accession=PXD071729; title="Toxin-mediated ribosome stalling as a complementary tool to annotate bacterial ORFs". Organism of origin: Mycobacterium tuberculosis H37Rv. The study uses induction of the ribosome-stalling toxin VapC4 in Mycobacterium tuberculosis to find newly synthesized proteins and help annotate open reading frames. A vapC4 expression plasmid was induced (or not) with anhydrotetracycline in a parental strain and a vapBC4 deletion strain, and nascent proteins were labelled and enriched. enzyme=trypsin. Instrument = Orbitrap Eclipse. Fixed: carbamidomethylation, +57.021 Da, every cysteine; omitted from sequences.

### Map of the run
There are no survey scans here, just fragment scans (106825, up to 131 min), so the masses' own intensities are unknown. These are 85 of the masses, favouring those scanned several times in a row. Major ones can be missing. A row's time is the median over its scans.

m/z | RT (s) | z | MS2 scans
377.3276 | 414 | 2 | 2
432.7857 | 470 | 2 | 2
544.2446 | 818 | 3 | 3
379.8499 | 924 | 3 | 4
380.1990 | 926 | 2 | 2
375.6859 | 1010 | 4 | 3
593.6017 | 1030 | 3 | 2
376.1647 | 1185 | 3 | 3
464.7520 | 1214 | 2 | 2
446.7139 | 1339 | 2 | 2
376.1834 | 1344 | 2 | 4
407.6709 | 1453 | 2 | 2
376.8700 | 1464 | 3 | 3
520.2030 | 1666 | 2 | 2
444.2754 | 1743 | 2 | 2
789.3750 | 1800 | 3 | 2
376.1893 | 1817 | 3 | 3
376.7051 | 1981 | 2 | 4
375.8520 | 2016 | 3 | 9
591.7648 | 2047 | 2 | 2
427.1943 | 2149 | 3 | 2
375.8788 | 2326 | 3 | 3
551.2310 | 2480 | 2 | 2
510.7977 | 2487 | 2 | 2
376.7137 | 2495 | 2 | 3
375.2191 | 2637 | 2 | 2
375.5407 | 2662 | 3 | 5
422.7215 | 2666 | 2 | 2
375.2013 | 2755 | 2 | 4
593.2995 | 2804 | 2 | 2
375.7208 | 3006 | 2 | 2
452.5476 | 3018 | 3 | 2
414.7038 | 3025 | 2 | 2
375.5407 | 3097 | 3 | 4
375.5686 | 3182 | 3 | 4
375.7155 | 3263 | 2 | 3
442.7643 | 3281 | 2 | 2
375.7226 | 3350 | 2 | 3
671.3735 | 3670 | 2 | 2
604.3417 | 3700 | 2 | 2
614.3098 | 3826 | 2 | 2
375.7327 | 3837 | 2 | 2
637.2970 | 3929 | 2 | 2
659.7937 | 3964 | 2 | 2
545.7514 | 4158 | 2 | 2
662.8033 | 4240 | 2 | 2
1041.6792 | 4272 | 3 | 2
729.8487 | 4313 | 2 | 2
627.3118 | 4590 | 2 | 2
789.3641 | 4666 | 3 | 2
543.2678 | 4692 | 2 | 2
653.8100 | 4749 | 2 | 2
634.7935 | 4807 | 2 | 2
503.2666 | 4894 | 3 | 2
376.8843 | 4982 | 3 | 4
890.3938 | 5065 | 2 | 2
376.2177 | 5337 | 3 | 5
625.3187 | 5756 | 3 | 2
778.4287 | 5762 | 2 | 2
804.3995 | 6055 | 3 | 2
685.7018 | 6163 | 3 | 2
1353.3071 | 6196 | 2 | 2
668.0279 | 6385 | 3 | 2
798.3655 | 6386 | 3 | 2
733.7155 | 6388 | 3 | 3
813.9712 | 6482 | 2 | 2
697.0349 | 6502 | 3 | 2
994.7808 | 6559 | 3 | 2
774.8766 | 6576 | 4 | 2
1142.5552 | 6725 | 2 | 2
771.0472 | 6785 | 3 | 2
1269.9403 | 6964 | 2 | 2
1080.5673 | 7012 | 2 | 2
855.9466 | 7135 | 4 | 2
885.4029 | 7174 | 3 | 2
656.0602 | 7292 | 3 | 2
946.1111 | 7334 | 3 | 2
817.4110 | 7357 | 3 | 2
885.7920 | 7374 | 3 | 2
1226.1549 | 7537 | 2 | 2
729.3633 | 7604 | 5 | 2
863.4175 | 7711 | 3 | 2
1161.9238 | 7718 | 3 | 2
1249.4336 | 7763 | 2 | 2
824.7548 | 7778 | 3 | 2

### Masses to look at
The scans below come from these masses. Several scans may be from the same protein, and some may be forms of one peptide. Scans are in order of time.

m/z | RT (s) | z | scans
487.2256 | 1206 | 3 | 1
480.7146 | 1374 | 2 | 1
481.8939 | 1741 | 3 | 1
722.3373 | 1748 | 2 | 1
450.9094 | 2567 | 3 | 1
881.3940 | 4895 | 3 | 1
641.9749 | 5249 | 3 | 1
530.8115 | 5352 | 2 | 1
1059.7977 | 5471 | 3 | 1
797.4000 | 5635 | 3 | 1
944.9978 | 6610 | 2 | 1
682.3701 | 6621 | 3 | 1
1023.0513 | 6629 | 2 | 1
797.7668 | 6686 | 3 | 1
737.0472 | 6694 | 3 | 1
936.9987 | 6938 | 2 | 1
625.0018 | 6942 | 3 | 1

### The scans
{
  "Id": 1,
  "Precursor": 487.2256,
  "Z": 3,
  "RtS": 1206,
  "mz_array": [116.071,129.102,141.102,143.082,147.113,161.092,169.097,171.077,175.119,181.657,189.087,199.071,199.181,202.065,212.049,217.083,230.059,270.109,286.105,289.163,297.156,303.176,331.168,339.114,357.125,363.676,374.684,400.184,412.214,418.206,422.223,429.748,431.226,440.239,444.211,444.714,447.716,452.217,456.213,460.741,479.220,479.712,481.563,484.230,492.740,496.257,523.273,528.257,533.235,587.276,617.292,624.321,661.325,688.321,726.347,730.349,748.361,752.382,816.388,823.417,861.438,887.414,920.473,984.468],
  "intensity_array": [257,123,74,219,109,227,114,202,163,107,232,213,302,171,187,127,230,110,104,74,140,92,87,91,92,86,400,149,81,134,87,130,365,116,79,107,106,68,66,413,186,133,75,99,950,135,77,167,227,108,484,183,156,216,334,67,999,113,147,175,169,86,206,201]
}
Proposed peptide: STDTAPAQTM(+15.99)HAGR
Confidence: 99%
Source protein: Acetolactate synthase large subunit IlvG (ilvG, P9WG39)
Peak identities: {"y(9)++": 492.740, "y(9)-CH4SO++": 460.741, "b(2)": 189.087, "a(2)": 161.092, "y(6)": 688.321, "y(9)-CH4SO": 920.473, "b(2)-H2O": 171.077, "y(9)": 984.468, "y(6)-CH4SO": 624.321, "y(8)-CH4SO": 823.417, "y(10)++": 528.257, "y(1)": 175.119, "y(7)-NH3++": 400.184, "y(7)": 816.388, "PAQ internal": 297.156, "y(10)-CH4SO++": 496.257, "y(4)": 440.239, "y(7)-CH4SO": 752.382, "y(5)": 587.276, "b(3)-H2O": 286.105, "y(9)-NH3++": 484.230, "y(3)": 303.176, "y(8)": 887.414, "y(8)-CH4SO++": 412.214, "y(8)++": 444.211, "y(5)-CH4SO": 523.273}

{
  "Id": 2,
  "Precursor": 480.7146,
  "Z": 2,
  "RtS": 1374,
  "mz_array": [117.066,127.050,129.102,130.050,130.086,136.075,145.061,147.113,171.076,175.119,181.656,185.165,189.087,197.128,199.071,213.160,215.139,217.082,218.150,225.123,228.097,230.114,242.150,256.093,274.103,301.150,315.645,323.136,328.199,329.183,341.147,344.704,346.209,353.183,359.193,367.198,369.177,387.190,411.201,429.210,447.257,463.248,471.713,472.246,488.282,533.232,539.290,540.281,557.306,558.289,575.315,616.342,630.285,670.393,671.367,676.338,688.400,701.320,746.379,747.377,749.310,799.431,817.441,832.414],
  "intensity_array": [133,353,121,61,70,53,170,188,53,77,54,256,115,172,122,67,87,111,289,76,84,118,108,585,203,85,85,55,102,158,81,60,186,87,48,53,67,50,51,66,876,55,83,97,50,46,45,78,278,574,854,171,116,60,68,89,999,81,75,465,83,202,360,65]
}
Proposed peptide: QMAPGDGER
Confidence: 90%
Source protein: Glutamine-dependent NAD(+) synthetase (nadE, P9WJJ3)
Peak identities: {"y(6)": 630.285, "y(6)++": 315.645, "prec-H2O++": 471.713, "y(7)": 701.320, "y(1)": 175.119, "y(5)": 533.232}

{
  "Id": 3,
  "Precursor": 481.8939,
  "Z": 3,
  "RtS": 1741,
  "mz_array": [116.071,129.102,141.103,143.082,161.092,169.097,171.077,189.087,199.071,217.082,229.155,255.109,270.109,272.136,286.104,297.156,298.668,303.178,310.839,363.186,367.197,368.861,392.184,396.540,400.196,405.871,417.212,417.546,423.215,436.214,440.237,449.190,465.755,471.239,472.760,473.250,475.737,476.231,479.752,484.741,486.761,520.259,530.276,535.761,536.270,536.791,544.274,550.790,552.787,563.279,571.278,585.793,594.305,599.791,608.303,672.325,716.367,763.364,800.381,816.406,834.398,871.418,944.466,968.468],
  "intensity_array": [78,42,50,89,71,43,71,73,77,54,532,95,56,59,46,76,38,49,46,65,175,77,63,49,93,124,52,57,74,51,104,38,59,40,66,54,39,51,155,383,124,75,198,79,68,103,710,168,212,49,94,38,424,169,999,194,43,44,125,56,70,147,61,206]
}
Compared with scan 1, the neutral mass is about 16.00 Da lighter. Recurring here: that scan's b(2), y(3) and y(4). Moved by the same mass, divided by the ion's charge: that scan's y(5) to 571.278, y(6) to 672.325, y(7) to 800.381, y(8) to 871.418, y(8)++ to 436.214.
Proposed peptide: STDTAPAQTMHAGR
Confidence: 99%
Source protein: Acetolactate synthase large subunit IlvG (ilvG, P9WG39)
Peak identities: {"y(9)++": 484.741, "y(9)": 968.468, "y(6)": 672.325, "y(8)": 871.418, "y(7)": 800.381, "y(4)": 440.237, "y(5)": 571.278, "PAQ internal": 297.156, "y(10)++": 520.259, "b(2)": 189.087, "b(2)-H2O": 171.077, "a(2)": 161.092, "y(7)-NH3++": 392.184, "y(9)-NH3++": 476.231, "y(8)++": 436.214, "y(3)": 303.178, "b(3)-H2O": 286.104, "y(9)-H2O++": 475.737}

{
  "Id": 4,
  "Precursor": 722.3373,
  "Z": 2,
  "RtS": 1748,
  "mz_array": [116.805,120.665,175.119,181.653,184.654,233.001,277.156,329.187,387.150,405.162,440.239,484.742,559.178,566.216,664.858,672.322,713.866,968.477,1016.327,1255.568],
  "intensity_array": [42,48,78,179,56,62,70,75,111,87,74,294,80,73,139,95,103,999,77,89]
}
The same neutral mass as scan 3, in a different charge state and at about the same time. Recurring here: that scan's y(4), y(6), y(9) and y(9)++.
Proposed peptide: STDTAPAQTMHAGR
Confidence: 90%
Source protein: Acetolactate synthase large subunit IlvG (ilvG, P9WG39)
Peak identities: {"y(9)": 968.477, "y(9)++": 484.742, "b(4)-H2O": 387.150, "y(6)": 672.322, "y(12)": 1255.568, "b(4)": 405.162, "y(1)": 175.119, "y(4)": 440.239}

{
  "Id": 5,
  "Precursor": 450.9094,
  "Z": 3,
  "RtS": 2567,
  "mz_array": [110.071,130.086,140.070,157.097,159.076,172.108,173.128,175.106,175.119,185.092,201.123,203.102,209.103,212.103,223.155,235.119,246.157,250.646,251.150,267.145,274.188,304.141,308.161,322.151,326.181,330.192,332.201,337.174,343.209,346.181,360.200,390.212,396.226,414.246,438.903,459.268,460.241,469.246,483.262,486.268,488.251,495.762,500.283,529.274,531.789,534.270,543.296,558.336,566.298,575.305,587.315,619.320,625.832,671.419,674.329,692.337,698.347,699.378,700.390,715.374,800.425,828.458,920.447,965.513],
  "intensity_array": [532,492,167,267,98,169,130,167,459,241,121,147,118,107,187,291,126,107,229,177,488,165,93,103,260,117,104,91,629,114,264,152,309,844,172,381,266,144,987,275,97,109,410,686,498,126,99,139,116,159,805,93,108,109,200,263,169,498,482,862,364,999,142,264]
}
Proposed peptide: QTLAHTGIDAPAR
Confidence: 99%
Source protein: Uncharacterized protein Rv1276c (Rv1276c, P9WGF9)
Peak identities: {"y(4)": 414.246, "y(5)": 529.274, "y(3)": 343.209, "imm H": 110.071, "y(7)": 699.378, "y(1)": 175.119, "y(8)": 800.425, "b(4)-H2O": 396.226, "b(7)-NH3": 692.337, "y(3)-NH3": 326.181, "b(5)-H2O++": 267.145, "y(3)++": 172.108, "b(9)++": 469.246, "b(9)-NH3": 920.447, "y(2)": 246.157, "b(5)-NH3": 534.270, "b(7)-H2O++": 346.181, "b(2)-H2O": 212.103}

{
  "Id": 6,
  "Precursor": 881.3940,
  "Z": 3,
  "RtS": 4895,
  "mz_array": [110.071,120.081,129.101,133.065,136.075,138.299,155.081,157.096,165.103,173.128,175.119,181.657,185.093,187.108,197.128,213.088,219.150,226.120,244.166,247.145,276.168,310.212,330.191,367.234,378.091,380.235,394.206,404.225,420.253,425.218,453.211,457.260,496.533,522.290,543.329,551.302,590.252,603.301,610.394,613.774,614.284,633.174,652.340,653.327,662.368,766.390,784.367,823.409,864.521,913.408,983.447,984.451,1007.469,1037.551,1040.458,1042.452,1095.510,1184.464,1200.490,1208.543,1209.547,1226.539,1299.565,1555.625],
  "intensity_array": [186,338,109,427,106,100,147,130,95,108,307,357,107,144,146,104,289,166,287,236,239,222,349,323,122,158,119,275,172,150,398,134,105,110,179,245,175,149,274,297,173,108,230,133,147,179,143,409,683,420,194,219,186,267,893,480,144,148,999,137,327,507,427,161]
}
Proposed peptide: SDIHPAYEETTVVCGCGNTFQTR
Confidence: 99%
Source protein: Large ribosomal subunit protein bL31 (rpmE, P9WHA1)
Peak identities: {"y(10)": 1200.490, "y(9)": 1040.458, "b(11)-H2O": 1226.539, "b(9)": 1042.452, "y(11)": 1299.565, "b(8)": 913.408, "y(7)": 823.409, "b(4)": 453.211, "imm F": 120.081, "y(1)": 175.119, "b(11)-H2O++": 613.774, "y(3)": 404.225, "y(4)": 551.302, "y(2)": 276.168, "y(5)": 652.340, "y(8) isotope": 984.451, "y(8)": 983.447, "imm H": 110.071, "y(6)": 766.390, "PAYEE internal": 590.252, "a(4)": 425.218, "b(7)": 784.367, "CGC internal": 378.091, "imm Y": 136.075}

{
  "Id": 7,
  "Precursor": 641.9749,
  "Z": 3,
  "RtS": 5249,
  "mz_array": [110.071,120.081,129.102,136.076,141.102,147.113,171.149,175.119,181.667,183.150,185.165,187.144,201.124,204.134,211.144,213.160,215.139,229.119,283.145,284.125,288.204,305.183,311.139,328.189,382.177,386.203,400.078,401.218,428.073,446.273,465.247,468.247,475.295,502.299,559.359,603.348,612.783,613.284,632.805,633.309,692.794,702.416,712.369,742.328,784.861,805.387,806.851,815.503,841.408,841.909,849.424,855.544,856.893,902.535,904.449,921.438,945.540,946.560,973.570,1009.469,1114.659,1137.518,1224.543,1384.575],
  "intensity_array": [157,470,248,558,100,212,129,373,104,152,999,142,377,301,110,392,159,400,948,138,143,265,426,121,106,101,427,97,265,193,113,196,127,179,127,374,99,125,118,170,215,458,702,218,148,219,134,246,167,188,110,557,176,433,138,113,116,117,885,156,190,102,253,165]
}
Proposed peptide: IVVEVCSQCHPFYTGK
Confidence: 99%
Source protein: Large ribosomal subunit protein bL31 (rpmE, P9WHA1)
Peak identities: {"a(2)": 185.165, "y(6)": 712.369, "imm Y": 136.076, "imm F": 120.081, "b(2)": 213.160, "y(2)": 204.134, "y(3)": 305.183, "y(10)": 1224.543, "y(1)-H2O": 129.102, "y(12)++": 742.328, "y(11)++": 692.794, "y(1)": 147.113, "y(4)": 468.247, "y(11)": 1384.575, "imm H": 110.071, "y(8)": 1009.469, "y(13)++": 806.851, "y(10)++ isotope": 613.284, "VVE internal": 328.189, "y(7)": 849.424, "y(9)": 1137.518, "y(10)++": 612.783}
Further peaks fit a co-eluting peptide: YFASLVTGQVAK, 2+, precursor 642.35. Ions: b(2) 311.139, b(3) 382.177, y(5) 502.299, y(6) 603.348, y(7) 702.416, y(8) 815.503, y(9) 902.535, y(10) 973.570

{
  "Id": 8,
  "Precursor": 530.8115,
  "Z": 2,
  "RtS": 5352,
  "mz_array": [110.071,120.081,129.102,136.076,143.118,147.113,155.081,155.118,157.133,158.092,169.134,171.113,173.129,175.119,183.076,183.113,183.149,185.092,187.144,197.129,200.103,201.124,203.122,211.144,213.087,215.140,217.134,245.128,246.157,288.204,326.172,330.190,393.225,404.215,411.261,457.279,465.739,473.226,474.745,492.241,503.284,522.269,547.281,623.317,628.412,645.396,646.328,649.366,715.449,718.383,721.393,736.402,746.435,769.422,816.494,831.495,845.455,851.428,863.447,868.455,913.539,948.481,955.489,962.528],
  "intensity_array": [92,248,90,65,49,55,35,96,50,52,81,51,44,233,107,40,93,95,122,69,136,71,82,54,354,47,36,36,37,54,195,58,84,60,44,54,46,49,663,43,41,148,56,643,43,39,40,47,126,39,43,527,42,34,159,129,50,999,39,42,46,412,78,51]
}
Proposed peptide: FPTSGIAVLR
Confidence: 90%
Source protein: Uncharacterized protein Rv1276c (Rv1276c, P9WGF9)
Peak identities: {"imm F": 120.081, "y(1)": 175.119, "y(8)": 816.494, "y(7)": 715.449, "y(9)++": 457.279, "y(2)": 288.204, "y(1)-NH3": 158.092, "y(9)": 913.539, "y(6)": 628.412, "a(2)": 217.134, "b(2)": 245.128}
Further peaks fit a co-eluting peptide: LPDITEFAR, 2+, precursor 531.29. Ions: b(2) 211.144, y(2) 246.157, b(3) 326.172, y(3) 393.225, y(4) 522.269, y(5) 623.317, y(6) 736.402, y(7) 851.428, y(8) 948.481

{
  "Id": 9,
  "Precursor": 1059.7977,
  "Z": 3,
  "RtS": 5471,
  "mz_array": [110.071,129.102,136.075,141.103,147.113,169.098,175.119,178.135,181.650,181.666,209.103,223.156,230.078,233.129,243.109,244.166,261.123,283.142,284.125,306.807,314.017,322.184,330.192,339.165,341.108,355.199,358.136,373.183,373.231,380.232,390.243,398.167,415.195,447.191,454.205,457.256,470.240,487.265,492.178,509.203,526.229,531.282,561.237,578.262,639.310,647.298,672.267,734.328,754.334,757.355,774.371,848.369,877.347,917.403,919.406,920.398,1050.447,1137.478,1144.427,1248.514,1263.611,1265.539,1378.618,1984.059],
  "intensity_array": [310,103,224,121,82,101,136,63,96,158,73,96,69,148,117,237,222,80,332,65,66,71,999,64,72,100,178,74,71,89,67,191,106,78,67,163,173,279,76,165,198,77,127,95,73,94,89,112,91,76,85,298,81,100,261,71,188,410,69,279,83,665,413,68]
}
Proposed peptide: YPADNQIDVGANDMSAHIQSMANSCPNTR
Confidence: 99%
Source protein: Probable carboxylesterase Culp2 (cut2, P9WP41)
Peak identities: {"y(11)": 1265.539, "y(12)": 1378.618, "y(10)": 1137.478, "PAD internal": 284.125, "imm H": 110.071, "y(7)": 848.369, "y(11)-NH3": 1248.514, "y(4)": 487.265, "y(8)": 919.406, "imm Y": 136.075, "b(2)": 261.123, "PADNQ internal": 526.229, "PADN internal": 398.167, "y(9)": 1050.447, "DNQ internal": 358.136, "y(4)-NH3": 470.240, "a(2)": 233.129, "y(1)": 175.119, "b(5)": 561.237, "PA-CO internal": 141.103, "NQ internal": 243.109, "y(6)": 734.328, "PA internal": 169.098, "b(8)": 917.403, "y(5)": 647.298, "b(6)-NH3": 672.267, "b(4)": 447.191, "y(3)-NH3": 373.183, "AH internal": 209.103, "PADNQI internal": 639.310, "DN internal": 230.078}

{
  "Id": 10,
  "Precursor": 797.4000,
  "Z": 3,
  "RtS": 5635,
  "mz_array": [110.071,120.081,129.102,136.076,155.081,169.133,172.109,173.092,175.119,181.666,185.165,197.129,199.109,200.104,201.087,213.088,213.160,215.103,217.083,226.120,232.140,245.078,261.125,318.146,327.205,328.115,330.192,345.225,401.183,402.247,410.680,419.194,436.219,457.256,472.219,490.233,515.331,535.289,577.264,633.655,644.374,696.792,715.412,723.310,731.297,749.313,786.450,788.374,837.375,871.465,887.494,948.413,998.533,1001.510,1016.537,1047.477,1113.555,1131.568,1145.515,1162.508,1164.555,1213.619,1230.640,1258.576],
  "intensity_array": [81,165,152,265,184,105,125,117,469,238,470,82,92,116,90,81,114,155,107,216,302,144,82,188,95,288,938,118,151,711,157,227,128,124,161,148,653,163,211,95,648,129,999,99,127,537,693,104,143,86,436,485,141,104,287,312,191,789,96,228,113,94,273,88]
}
Proposed peptide: LVPGYTASGDAQVDETAAEIGLGR
Confidence: 99%
Source protein: Uncharacterized protein Rv0877 (Rv0877, P9WKR3)
Peak identities: {"y(7)": 715.412, "y(11)": 1131.568, "y(4)": 402.247, "y(8)": 786.450, "y(5)": 515.331, "y(6)": 644.374, "a(2)": 185.165, "y(1)": 175.119, "y(9)": 887.494, "y(2)": 232.140, "y(10)": 1016.537, "y(12)": 1230.640, "imm Y": 136.076, "PGYT internal": 419.194, "PGYTAS internal": 577.264, "y(11)-H2O": 1113.555, "PGY internal": 318.146, "PG internal": 155.081, "VD internal": 215.103, "PGYTA internal": 490.233, "DE internal": 245.078, "y(10)-H2O": 998.533, "AQ-CO internal": 172.109, "y(3)": 345.225, "TA internal": 173.092, "AQ internal": 200.104, "b(2)": 213.160, "DE-CO internal": 217.083, "VP-CO internal": 169.133, "y(12)-NH3": 1213.619, "AE internal": 201.087, "VP internal": 197.129}

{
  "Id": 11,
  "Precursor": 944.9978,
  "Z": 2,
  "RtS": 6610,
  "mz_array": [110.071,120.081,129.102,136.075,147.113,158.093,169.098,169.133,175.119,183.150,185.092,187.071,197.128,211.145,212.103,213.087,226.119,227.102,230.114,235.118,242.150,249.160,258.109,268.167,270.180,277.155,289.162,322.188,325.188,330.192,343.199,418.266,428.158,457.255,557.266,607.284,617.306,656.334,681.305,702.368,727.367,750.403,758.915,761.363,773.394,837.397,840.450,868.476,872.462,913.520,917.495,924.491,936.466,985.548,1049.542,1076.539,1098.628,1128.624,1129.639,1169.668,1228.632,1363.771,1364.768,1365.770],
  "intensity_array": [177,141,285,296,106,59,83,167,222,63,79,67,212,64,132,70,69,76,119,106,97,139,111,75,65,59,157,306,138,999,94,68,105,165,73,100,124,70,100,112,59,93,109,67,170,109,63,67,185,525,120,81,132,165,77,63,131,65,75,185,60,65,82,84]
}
Proposed peptide: ALGEADVALIVGVPM(+15.99)DFR
Confidence: 99%
Source protein: Acetolactate synthase large subunit IlvG (ilvG, P9WG39)
Peak identities: {"y(2)": 322.188, "y(1)": 175.119, "y(8)-CH4SO": 872.462, "y(11)-CH4SO": 1169.668, "y(7)-CH4SO": 773.394, "y(9)-CH4SO": 985.548, "imm F": 120.081, "y(8)": 936.466, "y(10)-CH4SO": 1098.628, "y(5)-CH4SO": 617.306, "y(7)": 837.397, "y(5)": 681.305, "b(3)": 242.150, "y(9)": 1049.542, "b(6)": 557.266, "b(7)": 656.334, "b(9)": 840.450, "y(1)-NH3": 158.093, "b(8)": 727.367}

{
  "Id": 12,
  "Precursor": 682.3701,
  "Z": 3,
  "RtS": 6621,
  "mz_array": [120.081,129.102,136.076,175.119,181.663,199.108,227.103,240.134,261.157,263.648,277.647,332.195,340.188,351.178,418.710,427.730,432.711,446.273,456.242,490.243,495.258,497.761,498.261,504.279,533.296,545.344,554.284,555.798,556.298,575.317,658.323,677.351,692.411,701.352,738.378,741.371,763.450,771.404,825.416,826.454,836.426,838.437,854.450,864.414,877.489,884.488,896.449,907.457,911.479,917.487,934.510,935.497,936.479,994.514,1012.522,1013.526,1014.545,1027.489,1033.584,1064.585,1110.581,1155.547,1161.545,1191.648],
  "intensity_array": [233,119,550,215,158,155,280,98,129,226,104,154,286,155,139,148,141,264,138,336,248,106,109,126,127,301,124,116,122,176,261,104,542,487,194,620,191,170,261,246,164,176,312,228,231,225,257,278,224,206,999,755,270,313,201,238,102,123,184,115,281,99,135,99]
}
Proposed peptide: GRFEPPGIGTVGNAFVSALR
Confidence: 99%
Source protein: Probable carboxylesterase Culp2 (cut2, P9WP41)
Peak identities: {"y(9)": 934.510, "b(7)": 741.371, "y(6)": 692.411, "b(4)": 490.243, "b(10)-H2O": 994.514, "b(8)": 854.450, "y(5)": 545.344, "EP internal": 227.103, "y(4)": 446.273, "a(8)": 826.454, "imm F": 120.081, "y(8)": 877.489, "b(9)": 911.479, "y(1)": 175.119, "y(9)-NH3": 917.487, "b(10)": 1012.522, "y(7)": 763.450, "y(10)": 1033.584, "EP-CO internal": 199.108, "b(8)++": 427.730, "b(9)++": 456.242, "b(11)++": 556.298, "b(10)-H2O++ isotope": 498.261, "b(10)-H2O++": 497.761, "b(14)++": 677.351, "y(12)": 1191.648}
Further peaks fit a co-eluting peptide: RHPYFYAPELLYYANK, 3+, precursor 682.35. Ions: y(2) 261.157, y(3) 332.195, y(4) 495.258, b(4) 554.284, y(5) 658.323, b(5) 701.352, y(6) 771.404, b(6) 864.414, y(7) 884.488, y(8) 1013.526, y(9) 1110.581, b(9) 1161.545

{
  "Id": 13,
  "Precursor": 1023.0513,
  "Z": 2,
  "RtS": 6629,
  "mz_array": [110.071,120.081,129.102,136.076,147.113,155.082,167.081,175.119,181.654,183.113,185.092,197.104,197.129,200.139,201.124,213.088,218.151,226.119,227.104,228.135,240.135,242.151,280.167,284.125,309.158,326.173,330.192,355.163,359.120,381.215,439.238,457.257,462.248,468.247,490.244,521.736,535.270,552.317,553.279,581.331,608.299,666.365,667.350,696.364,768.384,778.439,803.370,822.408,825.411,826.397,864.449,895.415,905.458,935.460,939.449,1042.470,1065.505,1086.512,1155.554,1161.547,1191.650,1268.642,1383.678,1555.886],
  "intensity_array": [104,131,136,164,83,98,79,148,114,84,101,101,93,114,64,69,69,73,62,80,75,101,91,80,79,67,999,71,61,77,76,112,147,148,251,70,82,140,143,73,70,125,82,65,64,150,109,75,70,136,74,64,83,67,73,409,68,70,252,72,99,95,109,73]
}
The same neutral mass as scan 12, at another charge and at about the same time. Shared peaks include scan 12's b(4), y(1) and y(12).
Proposed peptide: GRFEPPGIGTVGNAFVSALR
Confidence: 60%
Runners-up: none of these (40%)
Source protein: Probable carboxylesterase Culp2 (cut2, P9WP41), if the peptide is right
Peak identities: {"b(4)": 490.244, "y(16)++": 778.439, "y(1)": 175.119, "a(4)": 462.248, "imm F": 120.081, "b(2)-NH3": 197.104, "y(12)": 1191.650, "y(16)": 1555.886}

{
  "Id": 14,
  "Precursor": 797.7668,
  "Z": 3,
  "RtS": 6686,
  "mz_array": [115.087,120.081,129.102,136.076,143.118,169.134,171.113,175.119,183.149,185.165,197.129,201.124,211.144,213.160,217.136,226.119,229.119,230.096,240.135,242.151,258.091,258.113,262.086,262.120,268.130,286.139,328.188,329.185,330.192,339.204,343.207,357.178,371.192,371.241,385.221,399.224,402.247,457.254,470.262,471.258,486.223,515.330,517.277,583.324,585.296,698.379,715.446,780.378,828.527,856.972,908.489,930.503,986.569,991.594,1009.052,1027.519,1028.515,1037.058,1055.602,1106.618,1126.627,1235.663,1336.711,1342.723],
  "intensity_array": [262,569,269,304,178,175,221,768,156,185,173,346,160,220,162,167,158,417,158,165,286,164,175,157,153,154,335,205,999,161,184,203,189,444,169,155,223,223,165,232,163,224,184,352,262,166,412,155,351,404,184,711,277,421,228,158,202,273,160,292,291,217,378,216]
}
Proposed peptide: LGFGGVFGSTTQLIVADRVEPAR with an M+1 precursor
Confidence: 90%
Source protein: Acetolactate synthase large subunit IlvG (ilvG, P9WG39)
Peak identities: {"y(1)": 175.119, "y(17)++": 930.503, "imm F": 120.081, "y(16)++": 856.972, "y(20)++": 1037.058, "b(2)": 171.113, "y(3)": 343.207, "a(2)": 143.118, "RVE internal": 385.221, "GFG internal": 262.120, "IVAD internal": 399.224, "VAD internal": 286.139}

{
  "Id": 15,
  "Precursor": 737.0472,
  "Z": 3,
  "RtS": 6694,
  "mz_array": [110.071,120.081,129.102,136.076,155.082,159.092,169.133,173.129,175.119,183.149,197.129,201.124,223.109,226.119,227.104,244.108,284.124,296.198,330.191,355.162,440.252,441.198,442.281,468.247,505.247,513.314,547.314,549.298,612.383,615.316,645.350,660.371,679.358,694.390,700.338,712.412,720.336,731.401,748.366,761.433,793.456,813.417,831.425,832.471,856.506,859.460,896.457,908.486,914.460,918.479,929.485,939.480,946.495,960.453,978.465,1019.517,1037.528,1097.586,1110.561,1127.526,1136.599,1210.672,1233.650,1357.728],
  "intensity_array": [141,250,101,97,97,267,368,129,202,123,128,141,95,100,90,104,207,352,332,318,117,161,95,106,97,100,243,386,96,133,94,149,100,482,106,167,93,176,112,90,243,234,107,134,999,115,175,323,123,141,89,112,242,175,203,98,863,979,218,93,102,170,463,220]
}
Proposed peptide: WGMGSLQEIDHVPFVAPVAR
Confidence: 90%
Source protein: Acetolactate synthase large subunit IlvG (ilvG, P9WG39)
Peak identities: {"y(8)": 856.506, "imm W": 159.092, "imm F": 120.081, "y(1)": 175.119, "imm H": 110.071, "b(2)": 244.108, "y(5)": 513.314, "y(6)": 612.383, "y(4)": 442.281}
Further peaks fit a co-eluting peptide: IDKNPELEPLLSQAIEAATR, 3+, precursor 736.74. Ions: y(6) 660.371, y(7) 731.401, y(8) 859.460, b(8) 939.480, y(9) 946.495

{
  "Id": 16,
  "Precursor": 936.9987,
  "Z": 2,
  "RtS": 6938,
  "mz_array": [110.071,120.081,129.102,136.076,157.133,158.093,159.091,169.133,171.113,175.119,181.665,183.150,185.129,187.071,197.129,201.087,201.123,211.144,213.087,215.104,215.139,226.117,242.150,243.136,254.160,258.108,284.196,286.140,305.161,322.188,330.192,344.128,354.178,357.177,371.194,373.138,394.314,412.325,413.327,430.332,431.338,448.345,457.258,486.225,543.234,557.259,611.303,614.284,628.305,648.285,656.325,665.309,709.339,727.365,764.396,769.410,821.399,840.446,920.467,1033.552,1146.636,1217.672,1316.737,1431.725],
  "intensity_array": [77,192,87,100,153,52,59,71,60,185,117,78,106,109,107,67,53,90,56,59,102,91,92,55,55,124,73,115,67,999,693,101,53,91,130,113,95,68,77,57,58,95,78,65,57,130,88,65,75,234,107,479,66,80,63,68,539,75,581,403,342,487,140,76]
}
Compared with scan 11, this peptide measures about 16.00 Da lighter. Recurring here: scan 11's b(3), b(6), b(7), b(8), b(9), y(1) and y(2). Shifted by that mass: that scan's y(5) to 665.309, y(7) to 821.399, y(8) to 920.467, y(9) to 1033.552.
Proposed peptide: ALGEADVALIVGVPMDFR
Confidence: 99%
Source protein: Acetolactate synthase large subunit IlvG (ilvG, P9WG39)
Peak identities: {"y(2)": 322.188, "y(8)": 920.467, "y(7)": 821.399, "y(11)": 1217.672, "y(5)": 665.309, "y(9)": 1033.552, "y(10)": 1146.636, "y(5)-NH3": 648.285, "imm F": 120.081, "y(1)": 175.119, "a(2)": 157.133, "y(12)": 1316.737, "b(4)": 371.194, "b(6)": 557.259, "GEA internal": 258.108, "ADV internal": 286.140, "GEAD internal": 373.138, "GE internal": 187.071, "VP internal": 197.129, "b(7)": 656.325, "b(2)": 185.129, "PMD internal": 344.128, "b(3)": 242.150, "ADVA internal": 357.177, "b(8)": 727.365, "b(9)": 840.446, "VAL internal": 284.196, "VP-CO internal": 169.133, "y(2)-NH3": 305.161, "EA internal": 201.087, "LG internal": 171.113, "DV internal": 215.104, "y(1)-NH3": 158.093}

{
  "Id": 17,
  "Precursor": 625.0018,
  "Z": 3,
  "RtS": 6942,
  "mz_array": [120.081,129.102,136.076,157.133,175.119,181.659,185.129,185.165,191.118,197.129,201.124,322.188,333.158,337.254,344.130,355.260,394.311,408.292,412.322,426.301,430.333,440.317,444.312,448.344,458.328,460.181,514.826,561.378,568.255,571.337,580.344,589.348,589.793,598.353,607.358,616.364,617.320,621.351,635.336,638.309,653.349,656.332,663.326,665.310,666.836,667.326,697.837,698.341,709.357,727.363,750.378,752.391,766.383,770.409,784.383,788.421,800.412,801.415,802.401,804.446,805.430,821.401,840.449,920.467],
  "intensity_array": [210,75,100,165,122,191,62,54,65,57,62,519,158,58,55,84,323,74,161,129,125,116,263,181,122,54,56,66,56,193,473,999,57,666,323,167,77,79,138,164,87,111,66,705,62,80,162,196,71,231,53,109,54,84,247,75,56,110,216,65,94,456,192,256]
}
The same neutral mass as scan 16, at another charge and at about the same time. The peaks in common include that scan's b(7), b(8), b(9), y(1), y(2), y(5), y(7) and y(8).
Proposed peptide: ALGEADVALIVGVPMDFR
Confidence: 99%
Source protein: Acetolactate synthase large subunit IlvG (ilvG, P9WG39)
Peak identities: {"y(5)": 665.310, "y(2)": 322.188, "y(7)": 821.401, "y(8)": 920.467, "b(8)": 727.363, "imm F": 120.081, "b(9)": 840.449, "a(2)": 157.133, "y(5)++": 333.158, "y(1)": 175.119, "b(7)": 656.332, "b(8)-H2O": 709.357, "b(2)": 185.129, "y(4)": 568.255, "PMD internal": 344.130}

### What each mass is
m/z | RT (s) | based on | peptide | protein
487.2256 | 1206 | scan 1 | STDTAPAQTM(+15.99)HAGR | ilvG
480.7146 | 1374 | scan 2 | QMAPGDGER | nadE
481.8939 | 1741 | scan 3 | STDTAPAQTMHAGR | ilvG
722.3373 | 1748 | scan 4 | STDTAPAQTMHAGR | ilvG
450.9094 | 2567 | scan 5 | QTLAHTGIDAPAR | Rv1276c
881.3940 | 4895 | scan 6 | SDIHPAYEETTVVCGCGNTFQTR | rpmE
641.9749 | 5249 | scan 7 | IVVEVCSQCHPFYTGK | rpmE
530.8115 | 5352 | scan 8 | FPTSGIAVLR | Rv1276c
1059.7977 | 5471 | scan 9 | YPADNQIDVGANDMSAHIQSMANSCPNTR | cut2
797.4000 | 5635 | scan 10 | LVPGYTASGDAQVDETAAEIGLGR | Rv0877
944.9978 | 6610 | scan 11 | ALGEADVALIVGVPM(+15.99)DFR | ilvG
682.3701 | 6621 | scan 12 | GRFEPPGIGTVGNAFVSALR | cut2
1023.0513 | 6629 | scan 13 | GRFEPPGIGTVGNAFVSALR (uncertain) | cut2, if the peptide is right
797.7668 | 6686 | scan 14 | LGFGGVFGSTTQLIVADRVEPAR with an M+1 precursor | ilvG
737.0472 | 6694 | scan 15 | WGMGSLQEIDHVPFVAPVAR | ilvG
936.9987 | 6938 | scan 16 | ALGEADVALIVGVPMDFR | ilvG
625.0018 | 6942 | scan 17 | ALGEADVALIVGVPMDFR | ilvG

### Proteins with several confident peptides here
- Scans 1, 3, 4, 11, 14, 15, 16 and 17: 4 peptides of Acetolactate synthase large subunit IlvG (ilvG, P9WG39). These scans cover residues 2-15, 114-133 and 265-305 of its 547 residues.
- Scans 5 and 8: 2 peptides of Uncharacterized protein Rv1276c (Rv1276c, P9WGF9). These scans cover residues 54-66 and 127-136 of its 158 residues.
- Scans 6 and 7: 2 peptides of Large ribosomal subunit protein bL31 (rpmE, P9WHA1). These scans cover residues 3-25 and 33-48 of its 80 residues.
- Scans 9 and 12: 2 peptides of Probable carboxylesterase Culp2 (cut2, P9WP41). These scans cover residues 55-74 and 88-116 of its 230 residues. Scan 13 may belong here too.